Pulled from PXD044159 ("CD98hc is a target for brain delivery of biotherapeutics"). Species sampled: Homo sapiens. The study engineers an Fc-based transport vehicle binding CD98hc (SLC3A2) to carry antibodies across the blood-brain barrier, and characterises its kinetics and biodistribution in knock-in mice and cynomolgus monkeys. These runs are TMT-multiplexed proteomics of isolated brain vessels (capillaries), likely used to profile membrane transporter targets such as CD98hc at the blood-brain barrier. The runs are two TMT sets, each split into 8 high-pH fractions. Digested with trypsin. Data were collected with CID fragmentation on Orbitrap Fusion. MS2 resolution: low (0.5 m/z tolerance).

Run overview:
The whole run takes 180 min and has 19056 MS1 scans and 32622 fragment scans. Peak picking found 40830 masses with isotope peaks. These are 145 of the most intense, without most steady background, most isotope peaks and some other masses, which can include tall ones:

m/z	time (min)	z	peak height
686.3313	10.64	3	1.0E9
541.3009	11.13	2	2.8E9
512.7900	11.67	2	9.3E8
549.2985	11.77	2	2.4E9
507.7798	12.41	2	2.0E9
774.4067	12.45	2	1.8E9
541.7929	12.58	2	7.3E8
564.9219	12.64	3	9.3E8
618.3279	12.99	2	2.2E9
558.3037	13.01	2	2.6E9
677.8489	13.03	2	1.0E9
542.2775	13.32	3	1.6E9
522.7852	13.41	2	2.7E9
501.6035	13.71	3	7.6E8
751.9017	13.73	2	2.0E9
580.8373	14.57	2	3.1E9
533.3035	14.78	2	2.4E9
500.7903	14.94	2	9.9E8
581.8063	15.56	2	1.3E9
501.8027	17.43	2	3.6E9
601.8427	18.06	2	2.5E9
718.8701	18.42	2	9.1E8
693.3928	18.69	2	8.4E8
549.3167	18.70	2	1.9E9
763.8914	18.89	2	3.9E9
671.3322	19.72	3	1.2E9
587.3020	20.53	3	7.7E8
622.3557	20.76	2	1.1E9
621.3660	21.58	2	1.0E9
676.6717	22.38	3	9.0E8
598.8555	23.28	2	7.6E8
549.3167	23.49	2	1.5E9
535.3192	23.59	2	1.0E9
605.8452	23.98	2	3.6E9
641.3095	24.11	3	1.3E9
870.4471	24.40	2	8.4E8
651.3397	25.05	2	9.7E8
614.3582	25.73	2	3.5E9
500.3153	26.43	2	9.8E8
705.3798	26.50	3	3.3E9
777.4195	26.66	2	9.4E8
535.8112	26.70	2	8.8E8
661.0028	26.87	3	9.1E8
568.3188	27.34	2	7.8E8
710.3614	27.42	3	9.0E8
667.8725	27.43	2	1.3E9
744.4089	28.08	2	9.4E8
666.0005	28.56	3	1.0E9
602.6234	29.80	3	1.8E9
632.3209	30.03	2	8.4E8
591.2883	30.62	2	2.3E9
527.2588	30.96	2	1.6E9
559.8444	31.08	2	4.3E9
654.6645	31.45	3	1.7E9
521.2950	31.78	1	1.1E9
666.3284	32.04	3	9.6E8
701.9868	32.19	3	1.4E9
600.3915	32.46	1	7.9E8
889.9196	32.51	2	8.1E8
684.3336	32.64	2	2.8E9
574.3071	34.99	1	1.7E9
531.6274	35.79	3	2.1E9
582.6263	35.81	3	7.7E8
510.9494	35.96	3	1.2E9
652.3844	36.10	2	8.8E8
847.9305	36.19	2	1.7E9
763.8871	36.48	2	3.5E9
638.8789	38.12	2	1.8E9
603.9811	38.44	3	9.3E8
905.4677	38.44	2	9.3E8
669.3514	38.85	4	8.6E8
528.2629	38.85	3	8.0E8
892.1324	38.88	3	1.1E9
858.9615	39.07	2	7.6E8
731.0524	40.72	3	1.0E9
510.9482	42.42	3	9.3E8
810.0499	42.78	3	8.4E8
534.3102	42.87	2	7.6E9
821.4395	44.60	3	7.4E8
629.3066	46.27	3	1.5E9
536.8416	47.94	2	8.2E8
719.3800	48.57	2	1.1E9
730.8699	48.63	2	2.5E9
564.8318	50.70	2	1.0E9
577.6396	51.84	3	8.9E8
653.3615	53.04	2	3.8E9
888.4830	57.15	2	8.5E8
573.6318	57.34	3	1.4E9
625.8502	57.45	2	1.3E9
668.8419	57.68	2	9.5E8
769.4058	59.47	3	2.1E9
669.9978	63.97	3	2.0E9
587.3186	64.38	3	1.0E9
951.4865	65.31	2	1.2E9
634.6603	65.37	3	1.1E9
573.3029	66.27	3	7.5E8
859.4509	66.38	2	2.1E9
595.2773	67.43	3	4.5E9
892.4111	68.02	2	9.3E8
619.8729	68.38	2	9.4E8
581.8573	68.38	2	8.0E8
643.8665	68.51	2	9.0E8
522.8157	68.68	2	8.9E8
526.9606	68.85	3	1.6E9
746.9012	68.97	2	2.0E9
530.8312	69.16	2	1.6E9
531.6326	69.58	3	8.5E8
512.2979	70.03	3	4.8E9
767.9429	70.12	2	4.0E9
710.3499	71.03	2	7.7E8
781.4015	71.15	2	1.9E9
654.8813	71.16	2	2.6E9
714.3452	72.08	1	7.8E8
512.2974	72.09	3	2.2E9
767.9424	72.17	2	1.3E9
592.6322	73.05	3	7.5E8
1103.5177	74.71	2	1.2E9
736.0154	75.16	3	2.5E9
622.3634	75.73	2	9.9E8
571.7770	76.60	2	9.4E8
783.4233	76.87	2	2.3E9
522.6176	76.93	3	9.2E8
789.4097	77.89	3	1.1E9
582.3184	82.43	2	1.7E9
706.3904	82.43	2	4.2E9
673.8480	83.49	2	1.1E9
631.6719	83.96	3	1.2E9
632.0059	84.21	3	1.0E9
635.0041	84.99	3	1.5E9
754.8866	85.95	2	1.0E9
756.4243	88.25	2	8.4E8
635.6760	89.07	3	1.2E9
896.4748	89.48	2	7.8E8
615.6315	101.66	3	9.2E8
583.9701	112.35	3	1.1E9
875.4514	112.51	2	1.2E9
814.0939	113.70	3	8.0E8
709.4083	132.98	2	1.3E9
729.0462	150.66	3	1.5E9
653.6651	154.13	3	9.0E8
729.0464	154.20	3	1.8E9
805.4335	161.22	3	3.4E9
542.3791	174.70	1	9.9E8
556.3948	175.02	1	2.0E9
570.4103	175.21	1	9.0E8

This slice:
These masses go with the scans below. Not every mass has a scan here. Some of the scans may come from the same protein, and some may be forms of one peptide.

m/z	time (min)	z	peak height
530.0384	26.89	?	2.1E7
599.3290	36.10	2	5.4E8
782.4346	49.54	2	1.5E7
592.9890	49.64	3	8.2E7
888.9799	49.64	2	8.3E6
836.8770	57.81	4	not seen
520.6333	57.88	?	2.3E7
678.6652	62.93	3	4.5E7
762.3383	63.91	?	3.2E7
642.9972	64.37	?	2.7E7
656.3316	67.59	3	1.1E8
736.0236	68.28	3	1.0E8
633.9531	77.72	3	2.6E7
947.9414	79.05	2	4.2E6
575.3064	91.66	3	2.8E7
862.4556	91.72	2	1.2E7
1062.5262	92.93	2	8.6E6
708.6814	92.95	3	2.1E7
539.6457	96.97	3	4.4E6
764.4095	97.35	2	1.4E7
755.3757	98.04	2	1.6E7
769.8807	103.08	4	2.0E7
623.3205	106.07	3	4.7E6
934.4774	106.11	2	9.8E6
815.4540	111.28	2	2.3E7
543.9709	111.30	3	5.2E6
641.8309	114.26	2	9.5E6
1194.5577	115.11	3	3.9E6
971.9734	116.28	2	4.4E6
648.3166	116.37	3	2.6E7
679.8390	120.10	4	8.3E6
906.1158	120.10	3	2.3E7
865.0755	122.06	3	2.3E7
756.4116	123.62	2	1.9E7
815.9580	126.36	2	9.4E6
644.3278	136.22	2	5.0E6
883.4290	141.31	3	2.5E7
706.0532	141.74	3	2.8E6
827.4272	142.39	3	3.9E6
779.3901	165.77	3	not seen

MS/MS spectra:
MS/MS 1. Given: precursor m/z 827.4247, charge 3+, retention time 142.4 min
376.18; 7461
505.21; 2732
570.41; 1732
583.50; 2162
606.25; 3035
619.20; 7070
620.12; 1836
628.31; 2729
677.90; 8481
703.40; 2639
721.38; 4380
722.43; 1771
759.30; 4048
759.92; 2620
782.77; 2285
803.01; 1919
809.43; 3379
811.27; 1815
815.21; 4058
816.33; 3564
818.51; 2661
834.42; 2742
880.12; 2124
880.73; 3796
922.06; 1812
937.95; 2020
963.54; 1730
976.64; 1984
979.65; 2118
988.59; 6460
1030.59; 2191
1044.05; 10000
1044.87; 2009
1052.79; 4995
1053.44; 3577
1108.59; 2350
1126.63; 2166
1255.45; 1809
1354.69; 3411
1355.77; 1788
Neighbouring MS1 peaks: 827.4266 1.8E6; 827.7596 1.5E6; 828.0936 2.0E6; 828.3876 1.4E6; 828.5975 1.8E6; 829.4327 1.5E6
Candidate peptides: {"(tmt)-PVGPEDMGATAVYELDTEK(tmt)": 0.90}
What each peak is: y1 = 376.18 | y2 = 505.21 | y3 = 606.25 | b11-H2O++ = 619.20 | b11++ = 628.31 | b12++ = 677.90 | y4-H2O = 703.40 | y4 = 721.38 | y4 M+1 = 722.43 | b13++ = 759.30 | y5 = 834.42 | b15++ = 880.73 | b16++ = 937.95 | y6 = 963.54 | b17-H2O++ = 979.65 | b17++ = 988.59 | b18-H2O++ = 1044.05 | b18++ = 1052.79 | y7-H2O = 1108.59 | y7 = 1126.63 | b11 = 1255.45 | b12 = 1354.69 | b12 M+1 = 1355.77

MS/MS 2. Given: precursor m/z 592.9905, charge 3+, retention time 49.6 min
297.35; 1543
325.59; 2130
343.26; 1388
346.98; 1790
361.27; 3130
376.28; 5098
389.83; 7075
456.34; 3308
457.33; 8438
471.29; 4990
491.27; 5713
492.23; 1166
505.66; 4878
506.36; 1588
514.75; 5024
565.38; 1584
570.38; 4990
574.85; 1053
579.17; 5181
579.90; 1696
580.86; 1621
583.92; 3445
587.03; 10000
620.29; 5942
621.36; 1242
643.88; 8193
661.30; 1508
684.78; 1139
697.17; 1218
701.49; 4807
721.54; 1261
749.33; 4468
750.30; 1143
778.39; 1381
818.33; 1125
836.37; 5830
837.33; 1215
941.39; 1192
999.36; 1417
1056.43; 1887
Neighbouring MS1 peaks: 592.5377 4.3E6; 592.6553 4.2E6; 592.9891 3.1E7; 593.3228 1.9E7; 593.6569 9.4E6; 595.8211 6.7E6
Candidate peptides: {"(tmt)-IIHGAGYSEEDK(tmt)": 0.99}
From: Guanine nucleotide-binding protein subunit alpha-11 (GNA11, P29992)
What each peak is: b3++ = 297.35 | b4++ = 325.59 | b1 = 343.26 | b5++ = 361.27 | y1 = 376.28 | b6++ = 389.83 | b2 = 456.34 | b7++ = 471.29 | y2 = 491.27 | y2 M+1 = 492.23 | b8++ = 514.75 | a3 = 565.38 | b9-H2O++ = 570.38 | b9++ = 579.17 | p-H2O+++ = 587.03 | y3 = 620.29 | y3 M+1 = 621.36 | b10++ = 643.88 | y10++ = 661.30 | b11++ = 701.49 | b5 = 721.54 | y4 = 749.33 | y4 M+1 = 750.30 | b6 = 778.39 | y5-H2O = 818.33 | y5 = 836.37 | y5 M+1 = 837.33 | b7 = 941.39 | y6 = 999.36 | y7 = 1056.43

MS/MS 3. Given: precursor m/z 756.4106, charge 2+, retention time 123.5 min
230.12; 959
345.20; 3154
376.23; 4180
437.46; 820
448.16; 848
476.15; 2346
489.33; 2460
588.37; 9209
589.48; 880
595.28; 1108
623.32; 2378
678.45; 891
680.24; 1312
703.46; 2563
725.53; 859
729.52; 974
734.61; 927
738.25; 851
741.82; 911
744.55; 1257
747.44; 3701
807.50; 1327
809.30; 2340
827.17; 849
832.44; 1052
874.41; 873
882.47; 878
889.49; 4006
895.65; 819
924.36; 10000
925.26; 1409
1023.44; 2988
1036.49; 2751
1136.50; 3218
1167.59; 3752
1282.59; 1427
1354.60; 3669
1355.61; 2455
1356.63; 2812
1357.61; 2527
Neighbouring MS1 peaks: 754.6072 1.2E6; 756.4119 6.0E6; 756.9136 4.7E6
Candidate peptides: {"(tmt)-DMFGEDVLK(tmt)": 0.99}
From: GTPase IMAP family member 1 (GIMAP1, Q8WWP7)
What each peak is: b1 = 345.20 | y1 = 376.23 | a2 = 448.16 | b2 = 476.15 | y2 = 489.33 | y3 = 588.37 | y3 M+1 = 589.48 | a3 = 595.28 | b3 = 623.32 | b4 = 680.24 | y4 = 703.46 | p-H2O++ = 747.44 | b5 = 809.30 | y5 = 832.44 | y6 = 889.49 | b6 = 924.36 | b6 M+1 = 925.26 | b7 = 1023.44 | y7 = 1036.49 | b8 = 1136.50 | y8 = 1167.59

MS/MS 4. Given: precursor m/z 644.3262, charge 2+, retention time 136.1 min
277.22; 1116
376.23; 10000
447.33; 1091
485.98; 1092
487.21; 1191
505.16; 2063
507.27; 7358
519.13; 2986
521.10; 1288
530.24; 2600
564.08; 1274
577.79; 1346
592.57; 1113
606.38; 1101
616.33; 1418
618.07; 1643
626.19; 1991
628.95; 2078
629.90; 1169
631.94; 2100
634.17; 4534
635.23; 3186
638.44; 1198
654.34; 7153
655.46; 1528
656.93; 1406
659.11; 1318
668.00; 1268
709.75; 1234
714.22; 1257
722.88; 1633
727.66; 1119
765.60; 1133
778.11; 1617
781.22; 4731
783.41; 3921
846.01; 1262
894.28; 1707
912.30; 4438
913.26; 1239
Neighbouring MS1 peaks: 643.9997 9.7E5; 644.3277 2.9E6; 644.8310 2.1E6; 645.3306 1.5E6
Candidate peptides: {"LDFEEFMK(tmt)": 0.99}
From: Mitochondrial adenyl nucleotide antiporter SLC25A24 (SLC25A24, Q6NUK1)
What each peak is: y1 = 376.23 | b4-H2O = 487.21 | b4 = 505.16 | y2 = 507.27 | y6++ = 530.24 | b5 = 634.17 | y3 = 654.34 | y3 M+1 = 655.46 | b6 = 781.22 | y4 = 783.41 | b7-H2O = 894.28 | b7 or y5 = 912.30

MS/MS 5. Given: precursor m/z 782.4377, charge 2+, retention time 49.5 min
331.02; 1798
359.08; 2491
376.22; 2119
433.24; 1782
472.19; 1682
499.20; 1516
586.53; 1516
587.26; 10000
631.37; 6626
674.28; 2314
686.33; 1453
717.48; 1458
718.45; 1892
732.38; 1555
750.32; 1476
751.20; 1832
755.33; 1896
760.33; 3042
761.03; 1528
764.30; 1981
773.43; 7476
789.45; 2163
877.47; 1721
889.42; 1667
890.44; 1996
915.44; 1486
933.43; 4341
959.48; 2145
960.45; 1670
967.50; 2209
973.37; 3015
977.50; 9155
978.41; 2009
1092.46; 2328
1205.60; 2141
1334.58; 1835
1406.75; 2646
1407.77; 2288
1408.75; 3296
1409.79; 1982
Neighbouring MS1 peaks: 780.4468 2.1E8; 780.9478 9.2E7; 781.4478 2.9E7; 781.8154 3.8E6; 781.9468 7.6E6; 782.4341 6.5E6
Candidate peptides: {"(tmt)-ELDSTGTPTGK(tmt)": 0.99}
From: Cadherin-5 (CDH5, P33151)
What each peak is: a1 = 331.02 | b1 = 359.08 | y1 = 376.22 | y2 = 433.24 | b2 = 472.19 | b3 = 587.26 | y4 = 631.37 | b4 = 674.28 | y5 = 732.38 | p-H2O++ = 773.43 | y6 = 789.45 | y7 = 890.44 | b7-H2O = 915.44 | b7 = 933.43 | y8-H2O = 959.48 | y8 = 977.50 | y8 M+1 = 978.41 | y9 = 1092.46 | y10 = 1205.60

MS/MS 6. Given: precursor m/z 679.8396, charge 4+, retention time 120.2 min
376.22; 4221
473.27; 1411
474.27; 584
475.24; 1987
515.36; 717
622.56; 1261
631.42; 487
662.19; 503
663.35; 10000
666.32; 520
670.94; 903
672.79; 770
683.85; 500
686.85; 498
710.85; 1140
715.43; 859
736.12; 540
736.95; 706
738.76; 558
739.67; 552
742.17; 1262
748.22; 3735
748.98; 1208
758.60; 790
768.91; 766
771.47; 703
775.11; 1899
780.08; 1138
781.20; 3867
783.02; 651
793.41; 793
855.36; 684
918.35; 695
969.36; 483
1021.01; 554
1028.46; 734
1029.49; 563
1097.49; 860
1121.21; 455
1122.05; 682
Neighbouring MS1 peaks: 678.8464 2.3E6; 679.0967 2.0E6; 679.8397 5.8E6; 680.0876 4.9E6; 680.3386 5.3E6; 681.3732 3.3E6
Candidate peptides: {"(tmt)-VAELEEEQSQGSSSYSDWVK(tmt)": 0.90}
From: Microtubule-associated protein 1A (MAP1A, P78559)
What each peak is: y1 = 376.22 | y2 = 475.24 | y10++ = 672.79 | b10++ = 686.85 | b11++ = 715.43 | y11++ = 736.95 | b5 = 771.47 | y12++ = 780.08 | b13-H2O++ = 793.41 | b15-H2O++ = 918.35 | b17++ = 1028.46

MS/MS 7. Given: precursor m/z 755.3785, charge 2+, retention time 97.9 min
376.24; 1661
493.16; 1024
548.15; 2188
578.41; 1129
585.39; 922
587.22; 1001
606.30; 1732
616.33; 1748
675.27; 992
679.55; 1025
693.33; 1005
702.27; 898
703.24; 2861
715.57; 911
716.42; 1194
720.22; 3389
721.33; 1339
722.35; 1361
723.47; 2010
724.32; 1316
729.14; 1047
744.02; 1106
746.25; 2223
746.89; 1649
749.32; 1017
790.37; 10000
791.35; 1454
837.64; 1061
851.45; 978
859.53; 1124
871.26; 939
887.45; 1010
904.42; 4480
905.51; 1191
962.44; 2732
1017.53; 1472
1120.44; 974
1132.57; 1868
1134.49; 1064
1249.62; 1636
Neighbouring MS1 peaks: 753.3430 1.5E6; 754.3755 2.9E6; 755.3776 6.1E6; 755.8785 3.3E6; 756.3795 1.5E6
Candidate peptides: {"MFVDLNPDSDK(tmt)": 0.99}
From: Guanine nucleotide-binding protein subunit alpha-11 (GNA11, P29992) (or a close relative)
What each peak is: y1 = 376.24 | b4 = 493.16 | y3 = 578.41 | b5 = 606.30 | y9++ = 616.33 | y4 = 693.33 | b6-H2O = 702.27 | b6-NH3 = 703.24 | b6 = 720.22 | b6 M+1 = 721.33 | p-H2O++ = 746.25 | y5 = 790.37 | y5 M+1 = 791.35 | y6-NH3 = 887.45 | y6 = 904.42 | y6 M+1 = 905.51 | y7 = 1017.53 | y8 = 1132.57 | b10 = 1134.49

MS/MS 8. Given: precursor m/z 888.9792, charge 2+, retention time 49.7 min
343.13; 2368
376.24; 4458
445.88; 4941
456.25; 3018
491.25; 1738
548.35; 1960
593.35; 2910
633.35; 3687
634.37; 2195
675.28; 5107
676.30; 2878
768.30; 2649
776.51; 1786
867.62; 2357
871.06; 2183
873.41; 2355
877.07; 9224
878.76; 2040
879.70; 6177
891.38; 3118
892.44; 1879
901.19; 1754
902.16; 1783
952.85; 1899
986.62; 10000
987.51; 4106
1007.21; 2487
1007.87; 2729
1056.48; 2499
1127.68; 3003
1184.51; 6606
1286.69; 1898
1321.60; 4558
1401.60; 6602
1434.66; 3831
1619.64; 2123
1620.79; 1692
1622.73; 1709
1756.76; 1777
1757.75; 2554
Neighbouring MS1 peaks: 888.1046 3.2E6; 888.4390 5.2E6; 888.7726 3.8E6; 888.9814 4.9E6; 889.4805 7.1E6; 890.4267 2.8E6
Same neutral mass as scan 2, in a different charge state and at about the same time. Shared peaks include scan 2's b1, b2, y1, y2 and y7.
Candidate peptides: {"(tmt)-IIHGAGYSEEDK(tmt)": 0.99}
From: Guanine nucleotide-binding protein subunit alpha-11 (GNA11, P29992)
What each peak is: b1 = 343.13 | y1 = 376.24 | b2 = 456.25 | y2 = 491.25 | b3 = 593.35 | p-H2O++ = 879.70 | y7 = 1056.48 | y8 = 1127.68 | y9 = 1184.51 | b10 = 1286.69 | y10 = 1321.60 | b11 = 1401.60 | y11 = 1434.66

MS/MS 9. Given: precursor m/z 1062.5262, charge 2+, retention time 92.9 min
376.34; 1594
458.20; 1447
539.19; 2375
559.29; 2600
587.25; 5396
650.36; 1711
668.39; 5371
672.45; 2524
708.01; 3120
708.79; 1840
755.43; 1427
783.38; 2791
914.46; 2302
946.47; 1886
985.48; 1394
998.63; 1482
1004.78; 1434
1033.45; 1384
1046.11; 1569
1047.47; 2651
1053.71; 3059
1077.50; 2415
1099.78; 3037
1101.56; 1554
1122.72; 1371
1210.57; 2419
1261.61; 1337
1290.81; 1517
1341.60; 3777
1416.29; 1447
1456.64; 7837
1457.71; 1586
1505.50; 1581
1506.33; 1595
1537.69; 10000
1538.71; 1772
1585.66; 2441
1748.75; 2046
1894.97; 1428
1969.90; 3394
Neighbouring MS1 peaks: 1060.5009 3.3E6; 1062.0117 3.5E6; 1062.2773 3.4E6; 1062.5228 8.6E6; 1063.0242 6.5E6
Candidate peptides: {"(tmt)-NNEPVMYTYDEYK(tmt)": 0.90}
From: Collagen alpha-1(VIII) chain (COL8A1, P27658)
What each peak is: y1 = 376.34 | b2 = 458.20 | y2 = 539.19 | a3 = 559.29 | b3 = 587.25 | y3-H2O = 650.36 | y3 = 668.39 | a5 = 755.43 | y4 or b5 = 783.38 | b6 = 914.46 | y5 = 946.47 | y6 = 1047.47 | p-H2O++ = 1053.71 | b7 = 1077.50 | y7 = 1210.57 | y8 = 1341.60 | b10 = 1456.64 | b10 M+1 = 1457.71 | y10 = 1537.69 | y10 M+1 = 1538.71 | b11 = 1585.66 | b12 = 1748.75

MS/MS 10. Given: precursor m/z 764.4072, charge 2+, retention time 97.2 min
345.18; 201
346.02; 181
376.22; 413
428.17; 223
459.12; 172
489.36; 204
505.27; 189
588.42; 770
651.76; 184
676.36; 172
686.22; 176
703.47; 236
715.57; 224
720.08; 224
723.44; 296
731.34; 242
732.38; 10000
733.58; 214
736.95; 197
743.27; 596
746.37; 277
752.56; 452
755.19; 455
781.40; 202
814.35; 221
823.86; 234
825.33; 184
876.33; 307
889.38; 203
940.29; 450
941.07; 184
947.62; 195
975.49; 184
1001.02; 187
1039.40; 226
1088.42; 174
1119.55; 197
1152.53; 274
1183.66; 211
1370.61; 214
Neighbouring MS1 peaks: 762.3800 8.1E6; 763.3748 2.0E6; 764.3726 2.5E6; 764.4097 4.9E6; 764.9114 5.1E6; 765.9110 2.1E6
Against scan 3, the neutral mass is about 15.99 Da heavier. Recurring here: that scan's b1, y1, y2, y3, y4 and y6. Shifted by that mass: that scan's b5 to 825.33, b6 to 940.29, b7 to 1039.40, b8 to 1152.53, y8 to 1183.66.
Candidate peptides: {"(tmt)-DM(ox)FGEDVLK(tmt)": 0.99}
From: GTPase IMAP family member 1 (GIMAP1, Q8WWP7)
What each peak is: b1 = 345.18 | y1 = 376.22 | y2 = 489.36 | y3 = 588.42 | y4 = 703.47 | b5 = 825.33 | y6 = 889.38 | b6 = 940.29 | b7 = 1039.40 | b8 = 1152.53 | y8 = 1183.66

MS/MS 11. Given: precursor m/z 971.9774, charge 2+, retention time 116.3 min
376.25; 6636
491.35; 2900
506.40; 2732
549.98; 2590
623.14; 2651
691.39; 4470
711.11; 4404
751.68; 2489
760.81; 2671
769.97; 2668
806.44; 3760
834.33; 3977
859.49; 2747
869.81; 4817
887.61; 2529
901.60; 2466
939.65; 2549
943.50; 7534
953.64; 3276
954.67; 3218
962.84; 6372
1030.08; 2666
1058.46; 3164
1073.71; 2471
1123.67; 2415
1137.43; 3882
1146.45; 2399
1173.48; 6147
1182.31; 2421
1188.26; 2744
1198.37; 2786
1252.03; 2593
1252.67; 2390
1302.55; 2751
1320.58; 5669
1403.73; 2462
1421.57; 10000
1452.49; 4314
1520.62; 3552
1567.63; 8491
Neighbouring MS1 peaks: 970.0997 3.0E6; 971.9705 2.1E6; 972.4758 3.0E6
Candidate peptides: {"GFAFVTFDDHDTVDK(tmt)": 0.90}
From: Heterogeneous nuclear ribonucleoprotein A3 (HNRNPA3, P51991)
What each peak is: y1 = 376.25 | y2 = 491.35 | b6 = 623.14 | y4 = 691.39 | y10++ = 711.11 | y11++ = 760.81 | y5 = 806.44 | y12++ = 834.33 | y13++ = 869.81 | y6 = 943.50 | p-H2O++ = 962.84 | y7 = 1058.46 | b10 = 1137.43 | y8 = 1173.48 | b11 = 1252.67 | y9-H2O = 1302.55 | y9 = 1320.58 | y10 = 1421.57 | b13 = 1452.49 | y11 = 1520.62 | b14 = 1567.63

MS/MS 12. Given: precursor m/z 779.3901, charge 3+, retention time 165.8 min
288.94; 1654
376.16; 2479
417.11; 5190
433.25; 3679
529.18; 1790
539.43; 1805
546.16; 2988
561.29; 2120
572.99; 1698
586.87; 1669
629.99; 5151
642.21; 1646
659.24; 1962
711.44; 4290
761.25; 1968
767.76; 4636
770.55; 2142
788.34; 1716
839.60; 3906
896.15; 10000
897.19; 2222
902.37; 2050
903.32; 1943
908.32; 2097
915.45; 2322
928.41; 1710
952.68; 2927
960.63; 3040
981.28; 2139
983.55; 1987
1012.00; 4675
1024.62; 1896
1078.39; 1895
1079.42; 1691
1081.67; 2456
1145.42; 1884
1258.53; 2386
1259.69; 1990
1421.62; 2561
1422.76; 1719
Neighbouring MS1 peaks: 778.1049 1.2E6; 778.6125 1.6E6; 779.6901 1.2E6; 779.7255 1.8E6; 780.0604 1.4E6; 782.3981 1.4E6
Candidate peptides: {"(tmt)-SIDDLEDQLYQQLEQNR": 0.99}
From: Isoform 5 of Tropomyosin alpha-1 chain (TPM1, P09493-5)
What each peak is: y2 = 288.94 | y3 = 417.11 | y4-NH3 = 529.18 | y4 = 546.16 | b9++ = 629.99 | b4-H2O or y5-NH3 = 642.21 | y5 = 659.24 | b10++ = 711.44 | b12++ = 839.60 | b13++ or y14++ = 896.15 | b6 = 902.37 | y7 = 915.45 | b14++ = 960.63 | b15++ = 1024.62 | y8 = 1078.39 | b16++ = 1081.67 | b8 = 1145.42 | b9 = 1258.53 | b9 M+1 = 1259.69 | b10 = 1421.62 | b10 M+1 = 1422.76

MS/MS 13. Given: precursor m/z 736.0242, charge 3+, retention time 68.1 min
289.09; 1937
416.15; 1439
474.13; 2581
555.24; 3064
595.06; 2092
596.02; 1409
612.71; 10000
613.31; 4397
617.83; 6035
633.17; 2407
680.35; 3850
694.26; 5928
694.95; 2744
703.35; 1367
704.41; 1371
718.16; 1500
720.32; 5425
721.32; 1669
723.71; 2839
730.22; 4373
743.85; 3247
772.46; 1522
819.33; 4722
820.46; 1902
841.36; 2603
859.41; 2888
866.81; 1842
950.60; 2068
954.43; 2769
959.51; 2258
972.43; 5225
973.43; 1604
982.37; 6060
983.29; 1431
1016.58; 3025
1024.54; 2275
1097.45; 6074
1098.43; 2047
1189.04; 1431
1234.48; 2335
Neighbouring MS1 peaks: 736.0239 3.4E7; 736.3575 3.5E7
Candidate peptides: {"(tmt)-EDLAGGSLHDYVSNTENR": 0.99}
From: GTPase IMAP family member 1 (GIMAP1, Q8WWP7)
What each peak is: y2 = 289.09 | b2 = 474.13 | b9++ = 555.24 | b10++ = 612.71 | y10++ = 617.83 | y5 = 633.17 | b11++ = 694.26 | y12++ = 718.16 | y6 = 720.32 | y6 M+1 = 721.32 | p-H2O+++ = 730.22 | b12++ = 743.85 | b6 = 772.46 | y7 = 819.33 | y7 M+1 = 820.46 | b7-H2O = 841.36 | b7 = 859.41 | y16++ = 866.81 | b16-H2O++ = 950.60 | b8-H2O = 954.43 | b16++ = 959.51 | b8 = 972.43 | b8 M+1 = 973.43 | y8 = 982.37 | y8 M+1 = 983.29 | b17++ = 1016.58 | y9 = 1097.45 | y9 M+1 = 1098.43 | y10 = 1234.48

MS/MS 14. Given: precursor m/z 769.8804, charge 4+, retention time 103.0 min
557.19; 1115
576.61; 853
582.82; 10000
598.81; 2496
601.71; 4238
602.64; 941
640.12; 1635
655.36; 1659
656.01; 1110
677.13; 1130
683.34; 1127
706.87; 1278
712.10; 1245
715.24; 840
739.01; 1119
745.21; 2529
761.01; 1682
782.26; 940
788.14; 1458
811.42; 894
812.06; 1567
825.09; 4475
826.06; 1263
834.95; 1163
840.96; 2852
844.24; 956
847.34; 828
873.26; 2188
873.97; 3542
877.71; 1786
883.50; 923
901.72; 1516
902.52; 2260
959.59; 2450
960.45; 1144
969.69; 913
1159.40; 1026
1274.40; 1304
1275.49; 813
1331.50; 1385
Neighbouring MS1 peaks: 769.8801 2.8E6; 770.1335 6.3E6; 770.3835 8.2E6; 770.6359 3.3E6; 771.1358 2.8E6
Candidate peptides: {"IGEEQSAEDAEDGPPELLFIHGGHTAK(tmt)": 0.99}
From: Histone-binding protein RBBP7 (RBBP7, Q16576)
What each peak is: b5 = 557.19 | y14+++ = 582.82 | y9++ = 598.81 | y15+++ = 601.71 | y16+++ = 640.12 | y10++ = 655.36 | y17+++ = 683.34 | y18+++ = 706.87 | y11++ = 712.10 | b7 = 715.24 | y19+++ = 745.21 | y21+++ = 812.06 | y13++ = 825.09 | y22+++ = 840.96 | b8 = 844.24 | y14++ = 873.97 | y16++ or b9 = 959.59 | y25+++ = 969.69 | b11 = 1159.40 | b12 = 1274.40 | b12 M+1 = 1275.49 | b13 = 1331.50

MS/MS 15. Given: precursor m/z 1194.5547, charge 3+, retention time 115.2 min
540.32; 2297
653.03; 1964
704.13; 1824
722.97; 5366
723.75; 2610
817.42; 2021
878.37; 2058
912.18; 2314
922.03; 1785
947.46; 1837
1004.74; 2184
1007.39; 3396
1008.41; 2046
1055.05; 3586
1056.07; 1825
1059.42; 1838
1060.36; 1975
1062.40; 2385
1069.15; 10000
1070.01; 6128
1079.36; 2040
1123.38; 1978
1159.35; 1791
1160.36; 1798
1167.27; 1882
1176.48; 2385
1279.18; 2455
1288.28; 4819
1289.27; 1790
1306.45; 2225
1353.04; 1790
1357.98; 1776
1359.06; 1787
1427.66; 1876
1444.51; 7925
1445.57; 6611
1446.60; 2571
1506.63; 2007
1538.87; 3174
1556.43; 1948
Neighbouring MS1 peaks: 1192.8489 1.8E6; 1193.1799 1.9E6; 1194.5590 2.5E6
Candidate peptides: {"(tmt)-RDNSDFDLLTVSETAN(deam)EPPQDEGNSFNSPR": 0.40, "(tmt)-RDNSDFDLLTVSETANEPPQ(deam)DEGNSFNSPR": 0.30, "(tmt)-RDNSDFDLLTVSETANEPPQDEGNSFNSPR picked at isotope +1": 0.05}
From: Eukaryotic translation initiation factor 3 subunit D (EIF3D, O15371), if the peptide is right
What each peak is (first sequence): b7++ = 540.32 | b10++ = 704.13 | y13++ = 722.97 | b5 = 817.42 | y8 = 878.37 | b14++ = 912.18 | y17-H2O++ = 922.03 | b15++ or b6-NH3 = 947.46 | b16++ = 1004.74 | y9 = 1007.39 | y9 M+1 = 1008.41 | b7-NH3 = 1062.40 | b17++ = 1069.15 | b7 = 1079.36 | b21-H2O++ = 1279.18 | b21++ = 1288.28 | b22++ = 1353.04 | y13-NH3 = 1427.66 | y13 = 1444.51 | y13 M+1 = 1445.57

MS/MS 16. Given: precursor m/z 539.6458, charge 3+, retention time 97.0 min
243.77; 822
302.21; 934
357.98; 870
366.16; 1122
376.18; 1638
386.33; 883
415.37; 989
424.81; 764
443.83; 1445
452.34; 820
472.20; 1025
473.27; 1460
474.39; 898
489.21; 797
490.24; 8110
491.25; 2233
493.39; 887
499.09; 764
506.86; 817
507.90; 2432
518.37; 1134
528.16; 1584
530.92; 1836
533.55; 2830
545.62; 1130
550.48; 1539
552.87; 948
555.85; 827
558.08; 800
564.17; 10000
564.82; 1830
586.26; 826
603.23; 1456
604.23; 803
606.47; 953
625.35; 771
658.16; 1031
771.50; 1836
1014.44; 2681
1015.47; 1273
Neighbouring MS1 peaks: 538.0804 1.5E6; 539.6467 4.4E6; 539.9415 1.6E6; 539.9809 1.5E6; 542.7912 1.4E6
Candidate peptides: {"LM(ox)NVAINELNIK(tmt)": 0.90, "(tmt)-IEEGLDQINK(tmt)": 0.05}
From: A-kinase anchor protein 9 (AKAP9, Q99996)
What each peak is (first sequence): y3++ = 302.21 | y1 = 376.18 | y2 = 489.21 | b9++ = 507.90 | b10-H2O++ = 555.85 | b10++ = 564.82 | y3-NH3 = 586.26 | y3 = 603.23 | b6 = 658.16 | b9 = 1014.44 | b9 M+1 = 1015.47

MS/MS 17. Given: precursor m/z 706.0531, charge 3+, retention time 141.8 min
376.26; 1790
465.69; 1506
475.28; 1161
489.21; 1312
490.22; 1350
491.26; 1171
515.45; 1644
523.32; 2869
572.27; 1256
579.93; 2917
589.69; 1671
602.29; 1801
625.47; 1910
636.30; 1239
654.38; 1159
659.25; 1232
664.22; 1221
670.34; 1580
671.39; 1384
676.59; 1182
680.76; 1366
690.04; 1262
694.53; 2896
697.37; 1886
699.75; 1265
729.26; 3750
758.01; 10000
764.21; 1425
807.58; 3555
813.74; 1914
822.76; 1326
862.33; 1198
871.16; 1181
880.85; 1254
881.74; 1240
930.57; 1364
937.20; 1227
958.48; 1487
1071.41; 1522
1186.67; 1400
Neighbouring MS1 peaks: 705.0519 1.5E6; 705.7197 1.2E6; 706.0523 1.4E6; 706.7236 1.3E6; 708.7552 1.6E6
Candidate peptides: {"IELFVGGELIDPADDRK(tmt)": 0.98}
From: Ubiquitin carboxyl-terminal hydrolase 9X (USP9X, Q93008)
What each peak is: y1 = 376.26 | y6++ = 465.69 | a4 = 475.28 | y7++ = 523.32 | y8++ = 579.93 | b5 = 602.29 | y15+++ = 625.47 | y9++ = 636.30 | b6 = 659.25 | y11++ = 729.26 | y12++ = 758.01 | y13++ = 807.58 | b16++ = 871.16 | y14++ = 880.85 | y6 = 930.57 | b9 = 958.48 | b10 = 1071.41 | b11 = 1186.67

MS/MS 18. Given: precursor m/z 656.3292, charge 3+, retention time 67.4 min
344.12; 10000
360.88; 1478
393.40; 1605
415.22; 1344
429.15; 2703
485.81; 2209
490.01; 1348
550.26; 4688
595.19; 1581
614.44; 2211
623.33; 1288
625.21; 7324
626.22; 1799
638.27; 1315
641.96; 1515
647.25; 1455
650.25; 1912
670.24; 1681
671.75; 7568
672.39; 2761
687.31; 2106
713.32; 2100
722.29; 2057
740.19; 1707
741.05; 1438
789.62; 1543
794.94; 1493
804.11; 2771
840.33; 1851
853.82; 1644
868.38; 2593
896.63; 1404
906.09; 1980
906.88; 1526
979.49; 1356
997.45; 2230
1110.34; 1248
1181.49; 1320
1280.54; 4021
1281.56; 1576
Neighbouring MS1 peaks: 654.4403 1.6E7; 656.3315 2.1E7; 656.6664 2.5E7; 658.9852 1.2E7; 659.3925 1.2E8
Candidate peptides: {"(tmt)-GREDVALEQDTYWR": 0.99}
From: Microtubule-associated protein 1A (MAP1A, P78559)
What each peak is: b4++ or y2-NH3 = 344.12 | a2 = 415.22 | b6++ = 429.15 | b7++ = 485.81 | b8++ = 550.26 | b9++ = 614.44 | y4 = 625.21 | y4 M+1 = 626.22 | p-H2O+++ = 650.25 | b4-NH3 = 670.24 | b10++ = 671.75 | b4 = 687.31 | b11-H2O++ = 713.32 | b11++ or y5-H2O = 722.29 | y5 = 740.19 | b12-H2O++ = 794.94 | b12++ = 804.11 | y6 = 868.38 | y7 = 997.45 | y8 = 1110.34 | y9 = 1181.49 | y10 = 1280.54 | y10 M+1 = 1281.56

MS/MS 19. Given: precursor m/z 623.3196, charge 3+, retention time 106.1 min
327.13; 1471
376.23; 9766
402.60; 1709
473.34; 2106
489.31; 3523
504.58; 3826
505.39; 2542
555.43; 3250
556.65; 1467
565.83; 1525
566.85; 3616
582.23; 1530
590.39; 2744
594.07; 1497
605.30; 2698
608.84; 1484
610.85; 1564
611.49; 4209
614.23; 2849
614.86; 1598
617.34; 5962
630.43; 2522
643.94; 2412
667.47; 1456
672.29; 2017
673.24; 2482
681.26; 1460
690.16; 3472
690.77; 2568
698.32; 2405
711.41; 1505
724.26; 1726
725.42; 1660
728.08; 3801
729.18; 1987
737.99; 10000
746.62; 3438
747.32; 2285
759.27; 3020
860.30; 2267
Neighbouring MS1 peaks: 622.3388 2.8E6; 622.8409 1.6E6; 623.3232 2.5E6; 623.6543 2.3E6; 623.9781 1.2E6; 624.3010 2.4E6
Candidate peptides: {"DTGENLETPSSFTIK(tmt)": 0.85}
From: Cadherin-5 (CDH5, P33151)
What each peak is: y1 = 376.23 | y2 = 489.31 | y7++ = 504.58 | y8++ = 555.43 | y3 = 590.39 | p-H2O+++ = 617.34 | y10-H2O++ = 667.47 | b13-H2O++ = 681.26 | b13++ = 690.16 | b14-H2O++ = 737.99 | b14++ = 746.62 | b7 = 759.27 | b8 = 860.30

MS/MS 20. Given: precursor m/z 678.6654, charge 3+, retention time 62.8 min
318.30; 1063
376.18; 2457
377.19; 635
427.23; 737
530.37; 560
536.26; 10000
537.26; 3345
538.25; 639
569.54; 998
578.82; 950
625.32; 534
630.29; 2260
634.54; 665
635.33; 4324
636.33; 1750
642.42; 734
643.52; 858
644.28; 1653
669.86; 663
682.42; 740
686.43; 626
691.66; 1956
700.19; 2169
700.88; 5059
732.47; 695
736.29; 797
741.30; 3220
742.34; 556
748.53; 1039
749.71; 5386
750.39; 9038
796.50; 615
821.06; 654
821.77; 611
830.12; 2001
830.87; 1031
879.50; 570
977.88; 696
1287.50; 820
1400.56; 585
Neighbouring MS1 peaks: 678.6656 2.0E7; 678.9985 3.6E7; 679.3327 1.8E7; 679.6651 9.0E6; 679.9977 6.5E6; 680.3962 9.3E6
Candidate peptides: {"(tmt)-M(ox)QELHAAEILDM(ox)ESR": 0.90}
From: A-kinase anchor protein 9 (AKAP9, Q99996)
What each peak is: b8-H2O++ = 569.54 | y11++ = 644.28 | b10-H2O++ = 682.42 | b10++ = 691.66 | y12++ = 700.88 | y7 = 879.50 | y11 = 1287.50 | y12 = 1400.56

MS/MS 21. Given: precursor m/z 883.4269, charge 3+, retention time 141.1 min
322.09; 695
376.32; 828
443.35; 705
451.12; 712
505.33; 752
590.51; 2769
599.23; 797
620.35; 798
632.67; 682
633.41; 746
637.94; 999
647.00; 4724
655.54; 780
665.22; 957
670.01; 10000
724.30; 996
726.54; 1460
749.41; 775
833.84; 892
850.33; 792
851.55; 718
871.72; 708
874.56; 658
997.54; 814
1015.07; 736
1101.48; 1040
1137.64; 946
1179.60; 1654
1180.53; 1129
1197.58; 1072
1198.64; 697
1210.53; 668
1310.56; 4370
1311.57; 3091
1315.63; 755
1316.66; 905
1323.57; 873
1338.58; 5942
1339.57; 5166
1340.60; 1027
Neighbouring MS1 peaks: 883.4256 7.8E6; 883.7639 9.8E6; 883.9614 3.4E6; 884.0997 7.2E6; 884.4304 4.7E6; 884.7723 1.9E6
Candidate peptides: {"HSTGIDIGDSLTIPDEFTEDEK(tmt)": 0.90}
From: Mitochondrial adenyl nucleotide antiporter SLC25A24 (SLC25A24, Q6NUK1)
What each peak is: y1 = 376.32 | y2 = 505.33 | b12-H2O++ = 590.51 | b12++ = 599.23 | y3 = 620.35 | b13-H2O++ = 647.00 | y9++ = 670.01 | b7 = 724.30 | y10++ = 726.54 | y4 = 749.41 | y12++ = 833.84 | y5 = 850.33 | y6 = 997.54 | b19++ = 1015.07 | b12-H2O = 1179.60 | b12-H2O M+1 = 1180.53 | b12 = 1197.58 | b12 M+1 = 1198.64 | b13 = 1310.56 | b13 M+1 = 1311.57 | y9 = 1338.58 | y9 M+1 = 1339.57

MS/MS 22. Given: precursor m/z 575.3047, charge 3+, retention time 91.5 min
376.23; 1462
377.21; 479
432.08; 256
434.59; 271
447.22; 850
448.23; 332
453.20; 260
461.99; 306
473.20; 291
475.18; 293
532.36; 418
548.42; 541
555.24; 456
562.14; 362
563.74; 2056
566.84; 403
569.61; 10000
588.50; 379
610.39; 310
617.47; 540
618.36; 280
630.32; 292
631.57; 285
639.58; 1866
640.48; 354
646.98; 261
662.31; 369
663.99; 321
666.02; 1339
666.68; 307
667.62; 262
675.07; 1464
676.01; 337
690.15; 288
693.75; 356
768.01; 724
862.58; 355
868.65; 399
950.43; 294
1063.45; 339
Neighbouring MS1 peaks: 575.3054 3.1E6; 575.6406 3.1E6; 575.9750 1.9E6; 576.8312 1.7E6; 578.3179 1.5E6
Candidate peptides: {"TASNVEEAFINTAK(tmt)": 0.99}
From: Ras-related protein Rab-2A (RAB2A, P61019)
What each peak is: y1 = 376.23 | y1 M+1 = 377.21 | y2 = 447.22 | y2 M+1 = 448.23 | b5 = 473.20 | b9++ = 475.18 | y3 = 548.42 | p-H2O+++ = 569.61 | b12++ = 639.58 | y4 = 662.31 | b13-H2O++ = 666.02 | b13++ = 675.07

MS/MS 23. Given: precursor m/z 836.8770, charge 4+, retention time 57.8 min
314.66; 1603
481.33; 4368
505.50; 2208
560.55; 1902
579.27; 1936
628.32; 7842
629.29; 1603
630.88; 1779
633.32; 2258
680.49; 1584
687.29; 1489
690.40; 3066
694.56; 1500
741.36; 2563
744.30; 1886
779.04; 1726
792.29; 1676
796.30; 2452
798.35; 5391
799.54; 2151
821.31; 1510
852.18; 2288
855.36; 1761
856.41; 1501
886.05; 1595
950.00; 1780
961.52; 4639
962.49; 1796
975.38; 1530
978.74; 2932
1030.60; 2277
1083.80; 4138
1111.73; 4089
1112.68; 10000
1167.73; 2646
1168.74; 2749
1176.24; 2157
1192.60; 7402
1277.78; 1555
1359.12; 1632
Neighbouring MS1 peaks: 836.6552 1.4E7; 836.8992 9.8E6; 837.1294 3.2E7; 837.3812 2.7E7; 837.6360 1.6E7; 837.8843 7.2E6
Candidate peptides: unknown

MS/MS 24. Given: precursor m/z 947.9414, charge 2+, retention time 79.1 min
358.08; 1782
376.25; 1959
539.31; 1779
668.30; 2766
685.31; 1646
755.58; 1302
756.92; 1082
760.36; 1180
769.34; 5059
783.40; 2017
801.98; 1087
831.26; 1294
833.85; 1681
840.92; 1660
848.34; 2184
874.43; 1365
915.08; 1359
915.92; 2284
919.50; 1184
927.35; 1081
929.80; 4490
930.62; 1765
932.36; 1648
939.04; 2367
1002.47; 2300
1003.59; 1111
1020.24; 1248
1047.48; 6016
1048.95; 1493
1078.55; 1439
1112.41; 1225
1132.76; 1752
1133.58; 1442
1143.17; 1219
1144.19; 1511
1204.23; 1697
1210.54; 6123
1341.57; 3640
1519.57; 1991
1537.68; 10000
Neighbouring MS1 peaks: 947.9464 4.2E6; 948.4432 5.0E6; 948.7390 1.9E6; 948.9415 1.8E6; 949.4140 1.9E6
Relative to scan 9, this peptide measures about 229.17 Da lighter. The peaks in common include scan 9's y1, y2, y3, y6, y7, y8 and y10. Shifted by that mass: that scan's b3 to 358.08, b6 to 685.31, b7 to 848.34, b12 to 1519.57.
Candidate peptides: {"NNEPVMYTYDEYK(tmt)": 0.99}
From: Collagen alpha-1(VIII) chain (COL8A1, P27658)
What each peak is: b3 = 358.08 | y1 = 376.25 | y2 = 539.31 | y3 = 668.30 | b6 = 685.31 | y10++ = 769.34 | y4 = 783.40 | b7-NH3 = 831.26 | y11++ = 833.85 | b7 = 848.34 | b8-NH3 = 932.36 | p-H2O++ = 939.04 | y6 = 1047.48 | b9 = 1112.41 | y7 = 1210.54 | y8 = 1341.57 | b12 = 1519.57 | y10 = 1537.68

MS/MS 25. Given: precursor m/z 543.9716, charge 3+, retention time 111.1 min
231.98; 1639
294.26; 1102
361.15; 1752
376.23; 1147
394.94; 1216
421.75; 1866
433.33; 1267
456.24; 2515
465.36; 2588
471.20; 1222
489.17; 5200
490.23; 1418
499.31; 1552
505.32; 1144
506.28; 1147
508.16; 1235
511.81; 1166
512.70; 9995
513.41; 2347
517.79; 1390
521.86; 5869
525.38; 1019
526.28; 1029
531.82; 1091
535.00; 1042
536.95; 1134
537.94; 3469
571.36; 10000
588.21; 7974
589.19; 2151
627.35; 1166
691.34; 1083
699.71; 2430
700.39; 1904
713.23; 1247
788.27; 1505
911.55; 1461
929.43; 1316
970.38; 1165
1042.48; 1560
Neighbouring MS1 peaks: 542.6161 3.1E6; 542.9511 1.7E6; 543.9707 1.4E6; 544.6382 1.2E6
Candidate peptides: {"(tmt)-ALGLEESLVQEGR": 0.99}
From: Microtubule-associated protein 1A (MAP1A, P78559)
What each peak is: y2 = 231.98 | y3 = 361.15 | y7++ = 394.94 | b6++ = 421.75 | b7-H2O++ = 456.24 | b7++ = 465.36 | b3 = 471.20 | y4 = 489.17 | y4 M+1 = 490.23 | b8-H2O++ = 512.70 | b8++ = 521.86 | p-H2O+++ = 537.94 | b9++ = 571.36 | y5 = 588.21 | y5 M+1 = 589.19 | b11++ = 699.71 | b5 = 713.23 | y7 = 788.27 | b7 = 929.43 | b8 = 1042.48

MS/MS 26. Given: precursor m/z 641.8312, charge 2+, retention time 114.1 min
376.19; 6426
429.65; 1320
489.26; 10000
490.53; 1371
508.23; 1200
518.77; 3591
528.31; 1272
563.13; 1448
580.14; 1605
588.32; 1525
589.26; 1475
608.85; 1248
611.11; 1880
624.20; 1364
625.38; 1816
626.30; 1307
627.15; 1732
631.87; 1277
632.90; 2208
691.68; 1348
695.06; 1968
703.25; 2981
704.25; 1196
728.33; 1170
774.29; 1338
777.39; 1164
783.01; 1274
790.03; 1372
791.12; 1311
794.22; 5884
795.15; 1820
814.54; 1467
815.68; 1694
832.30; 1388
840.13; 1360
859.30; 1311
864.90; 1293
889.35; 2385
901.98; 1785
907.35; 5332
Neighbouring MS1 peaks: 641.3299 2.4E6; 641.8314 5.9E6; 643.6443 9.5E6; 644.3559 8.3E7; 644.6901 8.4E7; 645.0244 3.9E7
Compared with scan 3, this peptide measures about 229.16 Da lighter. Shared peaks include that scan's y1, y2, y3, y4 and y5. Shifted by that mass: that scan's b5 to 580.14, b6 to 695.06, b7 to 794.22, b8 to 907.35.
Candidate peptides: {"DMFGEDVLK(tmt)": 0.99}
From: GTPase IMAP family member 1 (GIMAP1, Q8WWP7)
What each peak is: y1 = 376.19 | y2 = 489.26 | y7++ = 518.77 | b5 = 580.14 | y3 = 588.32 | p-H2O++ = 632.90 | b6 = 695.06 | y4 = 703.25 | y4 M+1 = 704.25 | b7 = 794.22 | b7 M+1 = 795.15 | y5 = 832.30 | y6 or b8-H2O = 889.35 | b8 = 907.35

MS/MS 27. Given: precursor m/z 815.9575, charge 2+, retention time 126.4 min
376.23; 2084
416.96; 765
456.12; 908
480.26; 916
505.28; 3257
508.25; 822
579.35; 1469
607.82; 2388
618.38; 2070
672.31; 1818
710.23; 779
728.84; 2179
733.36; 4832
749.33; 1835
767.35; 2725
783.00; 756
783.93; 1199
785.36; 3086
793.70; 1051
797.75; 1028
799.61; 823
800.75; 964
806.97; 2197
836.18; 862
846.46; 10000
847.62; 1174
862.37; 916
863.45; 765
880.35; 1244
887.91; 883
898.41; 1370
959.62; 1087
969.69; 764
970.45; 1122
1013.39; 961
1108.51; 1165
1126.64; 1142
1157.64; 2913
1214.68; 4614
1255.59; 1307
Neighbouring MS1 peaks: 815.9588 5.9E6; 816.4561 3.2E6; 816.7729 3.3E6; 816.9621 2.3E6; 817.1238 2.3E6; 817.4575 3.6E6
Candidate peptides: {"SSLEGPTILDIEK(tmt)": 0.99}
From: Cytoplasmic FMR1-interacting protein 1 (CYFIP1, Q7L576)
What each peak is: y1 = 376.23 | b5-H2O = 456.12 | y6++ = 480.26 | y2 = 505.28 | y8++ = 579.35 | y9++ = 607.82 | y3 = 618.38 | b7 = 672.31 | y11++ = 728.84 | y4 = 733.36 | b8-H2O = 767.35 | b8 = 785.36 | p-H2O++ = 806.97 | y5 = 846.46 | y5 M+1 = 847.62 | b9-H2O = 880.35 | b9 = 898.41 | y6 = 959.62 | b10 = 1013.39 | b11-H2O = 1108.51 | b11 = 1126.64 | y8 = 1157.64 | y9 = 1214.68 | b12 = 1255.59

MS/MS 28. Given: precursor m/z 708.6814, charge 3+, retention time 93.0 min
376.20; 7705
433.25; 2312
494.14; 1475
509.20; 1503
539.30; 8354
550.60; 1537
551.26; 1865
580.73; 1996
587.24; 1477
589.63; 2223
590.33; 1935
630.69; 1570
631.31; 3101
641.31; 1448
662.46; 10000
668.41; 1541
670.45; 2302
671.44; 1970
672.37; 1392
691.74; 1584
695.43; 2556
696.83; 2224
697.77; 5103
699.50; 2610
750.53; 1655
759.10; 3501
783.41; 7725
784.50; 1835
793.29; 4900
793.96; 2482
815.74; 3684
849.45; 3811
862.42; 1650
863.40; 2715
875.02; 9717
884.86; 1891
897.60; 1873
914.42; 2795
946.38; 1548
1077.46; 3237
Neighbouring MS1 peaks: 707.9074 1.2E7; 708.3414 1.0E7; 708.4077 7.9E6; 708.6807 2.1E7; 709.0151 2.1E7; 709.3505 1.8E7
The same neutral mass as scan 9, at another charge and at about the same time. Recurring here: scan 9's b3, b6, b7, y1, y2, y3 and y5.
Candidate peptides: {"(tmt)-NNEPVMYTYDEYK(tmt)": 0.99}
From: Collagen alpha-1(VIII) chain (COL8A1, P27658)
What each peak is: y1 = 376.20 | y2 = 539.30 | b8-H2O++ = 580.73 | b3 = 587.24 | b8++ = 589.63 | b9-H2O++ or y8-H2O++ = 662.46 | y3 = 668.41 | y4 or b5 = 783.41 | b11++ = 793.29 | b12++ = 875.02 | b6 = 914.42 | y5 = 946.38 | b7 = 1077.46

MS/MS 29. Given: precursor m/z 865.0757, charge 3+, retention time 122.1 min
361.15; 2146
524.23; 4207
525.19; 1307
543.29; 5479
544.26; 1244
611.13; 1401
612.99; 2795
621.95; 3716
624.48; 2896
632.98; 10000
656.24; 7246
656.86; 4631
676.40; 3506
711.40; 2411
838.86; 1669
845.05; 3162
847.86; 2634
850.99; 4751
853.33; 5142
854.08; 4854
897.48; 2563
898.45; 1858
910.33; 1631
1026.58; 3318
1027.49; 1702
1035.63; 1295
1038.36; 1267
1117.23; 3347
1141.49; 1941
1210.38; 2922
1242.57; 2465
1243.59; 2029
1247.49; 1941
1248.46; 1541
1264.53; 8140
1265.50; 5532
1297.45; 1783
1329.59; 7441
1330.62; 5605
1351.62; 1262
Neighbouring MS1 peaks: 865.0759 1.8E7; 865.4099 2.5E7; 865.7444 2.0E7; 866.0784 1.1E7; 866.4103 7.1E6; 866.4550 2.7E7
Candidate peptides: {"(tmt)-ELAPAWEDTSPEQDNR(cit)YWR": 0.99}
From: Microtubule-associated protein 1A (MAP1A, P78559)
What each peak is: y2 = 361.15 | y3 = 524.23 | y3 M+1 = 525.19 | b3 = 543.29 | b3 M+1 = 544.26 | b9-H2O++ = 612.99 | b9++ = 621.95 | y9++ = 632.98 | b10-H2O++ = 656.24 | y10++ = 676.40 | b5 = 711.40 | b6 = 897.48 | b6 M+1 = 898.45 | y6 = 910.33 | b16++ = 1035.63 | y7 = 1038.36 | b17++ = 1117.23 | b8 = 1141.49 | b18++ = 1210.38 | b9 = 1242.57 | b9 M+1 = 1243.59 | y9-NH3 = 1247.49 | y9-NH3 M+1 = 1248.46 | y9 = 1264.53 | y9 M+1 = 1265.50 | b10 = 1329.59 | b10 M+1 = 1330.62 | y10 = 1351.62

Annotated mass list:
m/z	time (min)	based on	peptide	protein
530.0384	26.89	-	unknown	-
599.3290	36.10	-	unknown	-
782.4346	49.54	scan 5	(tmt)-ELDSTGTPTGK(tmt)	CDH5
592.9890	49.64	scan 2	(tmt)-IIHGAGYSEEDK(tmt)	GNA11
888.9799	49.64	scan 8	(tmt)-IIHGAGYSEEDK(tmt)	GNA11
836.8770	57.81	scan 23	unknown	-
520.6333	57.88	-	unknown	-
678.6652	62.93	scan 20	(tmt)-M(ox)QELHAAEILDM(ox)ESR	AKAP9
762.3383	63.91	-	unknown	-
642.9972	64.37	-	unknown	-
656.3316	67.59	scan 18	(tmt)-GREDVALEQDTYWR	MAP1A
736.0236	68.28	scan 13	(tmt)-EDLAGGSLHDYVSNTENR	GIMAP1
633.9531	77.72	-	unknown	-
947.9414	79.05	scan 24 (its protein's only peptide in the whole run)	NNEPVMYTYDEYK(tmt)	COL8A1 (rests on one peptide)
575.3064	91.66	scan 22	TASNVEEAFINTAK(tmt)	RAB2A
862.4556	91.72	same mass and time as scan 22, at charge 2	TASNVEEAFINTAK(tmt)	RAB2A
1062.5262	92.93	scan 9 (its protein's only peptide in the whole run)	(tmt)-NNEPVMYTYDEYK(tmt)	COL8A1 (rests on one peptide)
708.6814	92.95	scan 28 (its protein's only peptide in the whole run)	(tmt)-NNEPVMYTYDEYK(tmt)	COL8A1 (rests on one peptide)
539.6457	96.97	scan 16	LM(ox)NVAINELNIK(tmt)	AKAP9
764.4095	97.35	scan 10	(tmt)-DM(ox)FGEDVLK(tmt)	GIMAP1
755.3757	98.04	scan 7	MFVDLNPDSDK(tmt)	GNA11 (or a close relative)
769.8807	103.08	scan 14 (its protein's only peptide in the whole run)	IGEEQSAEDAEDGPPELLFIHGGHTAK(tmt)	RBBP7 (rests on one peptide)
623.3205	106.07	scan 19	DTGENLETPSSFTIK(tmt)	CDH5
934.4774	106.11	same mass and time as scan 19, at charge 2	DTGENLETPSSFTIK(tmt)	CDH5
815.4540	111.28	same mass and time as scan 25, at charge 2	(tmt)-ALGLEESLVQEGR	MAP1A
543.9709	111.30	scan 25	(tmt)-ALGLEESLVQEGR	MAP1A
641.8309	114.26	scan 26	DMFGEDVLK(tmt)	GIMAP1
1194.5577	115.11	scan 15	(tmt)-RDNSDFDLLTVSETAN(deam)EPPQDEGNSFNSPR (only a guess)	EIF3D, if the peptide is right
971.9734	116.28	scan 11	GFAFVTFDDHDTVDK(tmt)	HNRNPA3
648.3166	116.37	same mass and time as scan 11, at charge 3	GFAFVTFDDHDTVDK(tmt)	HNRNPA3
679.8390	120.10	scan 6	(tmt)-VAELEEEQSQGSSSYSDWVK(tmt)	MAP1A
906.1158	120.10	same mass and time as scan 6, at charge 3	(tmt)-VAELEEEQSQGSSSYSDWVK(tmt)	MAP1A
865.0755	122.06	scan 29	(tmt)-ELAPAWEDTSPEQDNR(cit)YWR	MAP1A
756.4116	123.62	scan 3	(tmt)-DMFGEDVLK(tmt)	GIMAP1
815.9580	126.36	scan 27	SSLEGPTILDIEK(tmt)	CYFIP1
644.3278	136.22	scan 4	LDFEEFMK(tmt)	SLC25A24
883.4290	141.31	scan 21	HSTGIDIGDSLTIPDEFTEDEK(tmt)	SLC25A24
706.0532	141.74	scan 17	IELFVGGELIDPADDRK(tmt)	USP9X
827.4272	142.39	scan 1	(tmt)-PVGPEDMGATAVYELDTEK(tmt)	-
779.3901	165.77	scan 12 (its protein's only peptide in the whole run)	(tmt)-SIDDLEDQLYQQLEQNR	TPM1 (rests on one peptide)

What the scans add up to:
- Scans 2, 7 and 8: 2 peptides of Guanine nucleotide-binding protein subunit alpha-11 (GNA11, P29992). These scans cover residues 61-72 and 312-322 of its 359 residues. 1 of the peptides could also come from a close relative.
- Scans 3, 10, 13 and 26: 2 peptides of GTPase IMAP family member 1 (GIMAP1, Q8WWP7). These scans cover residues 137-145 and 155-172 of its 306 residues.
- Scans 4 and 21: 2 peptides of Mitochondrial adenyl nucleotide antiporter SLC25A24 (SLC25A24, Q6NUK1). These scans cover residues 75-82 and 168-189 of its 477 residues.
- Scans 5 and 19: 2 peptides of Cadherin-5 (CDH5, P33151). These scans cover residues 126-140 and 449-459 of its 784 residues.
- Scans 6, 18, 25 and 29: 4 peptides of Microtubule-associated protein 1A (MAP1A, P78559). These scans cover residues 106-125, 1620-1632 and 1666-1698 of its 2803 residues.
- Scans 16 and 20: 2 peptides of A-kinase anchor protein 9 (AKAP9, Q99996). These scans cover residues 490-501 and 2831-2845 of its 3907 residues.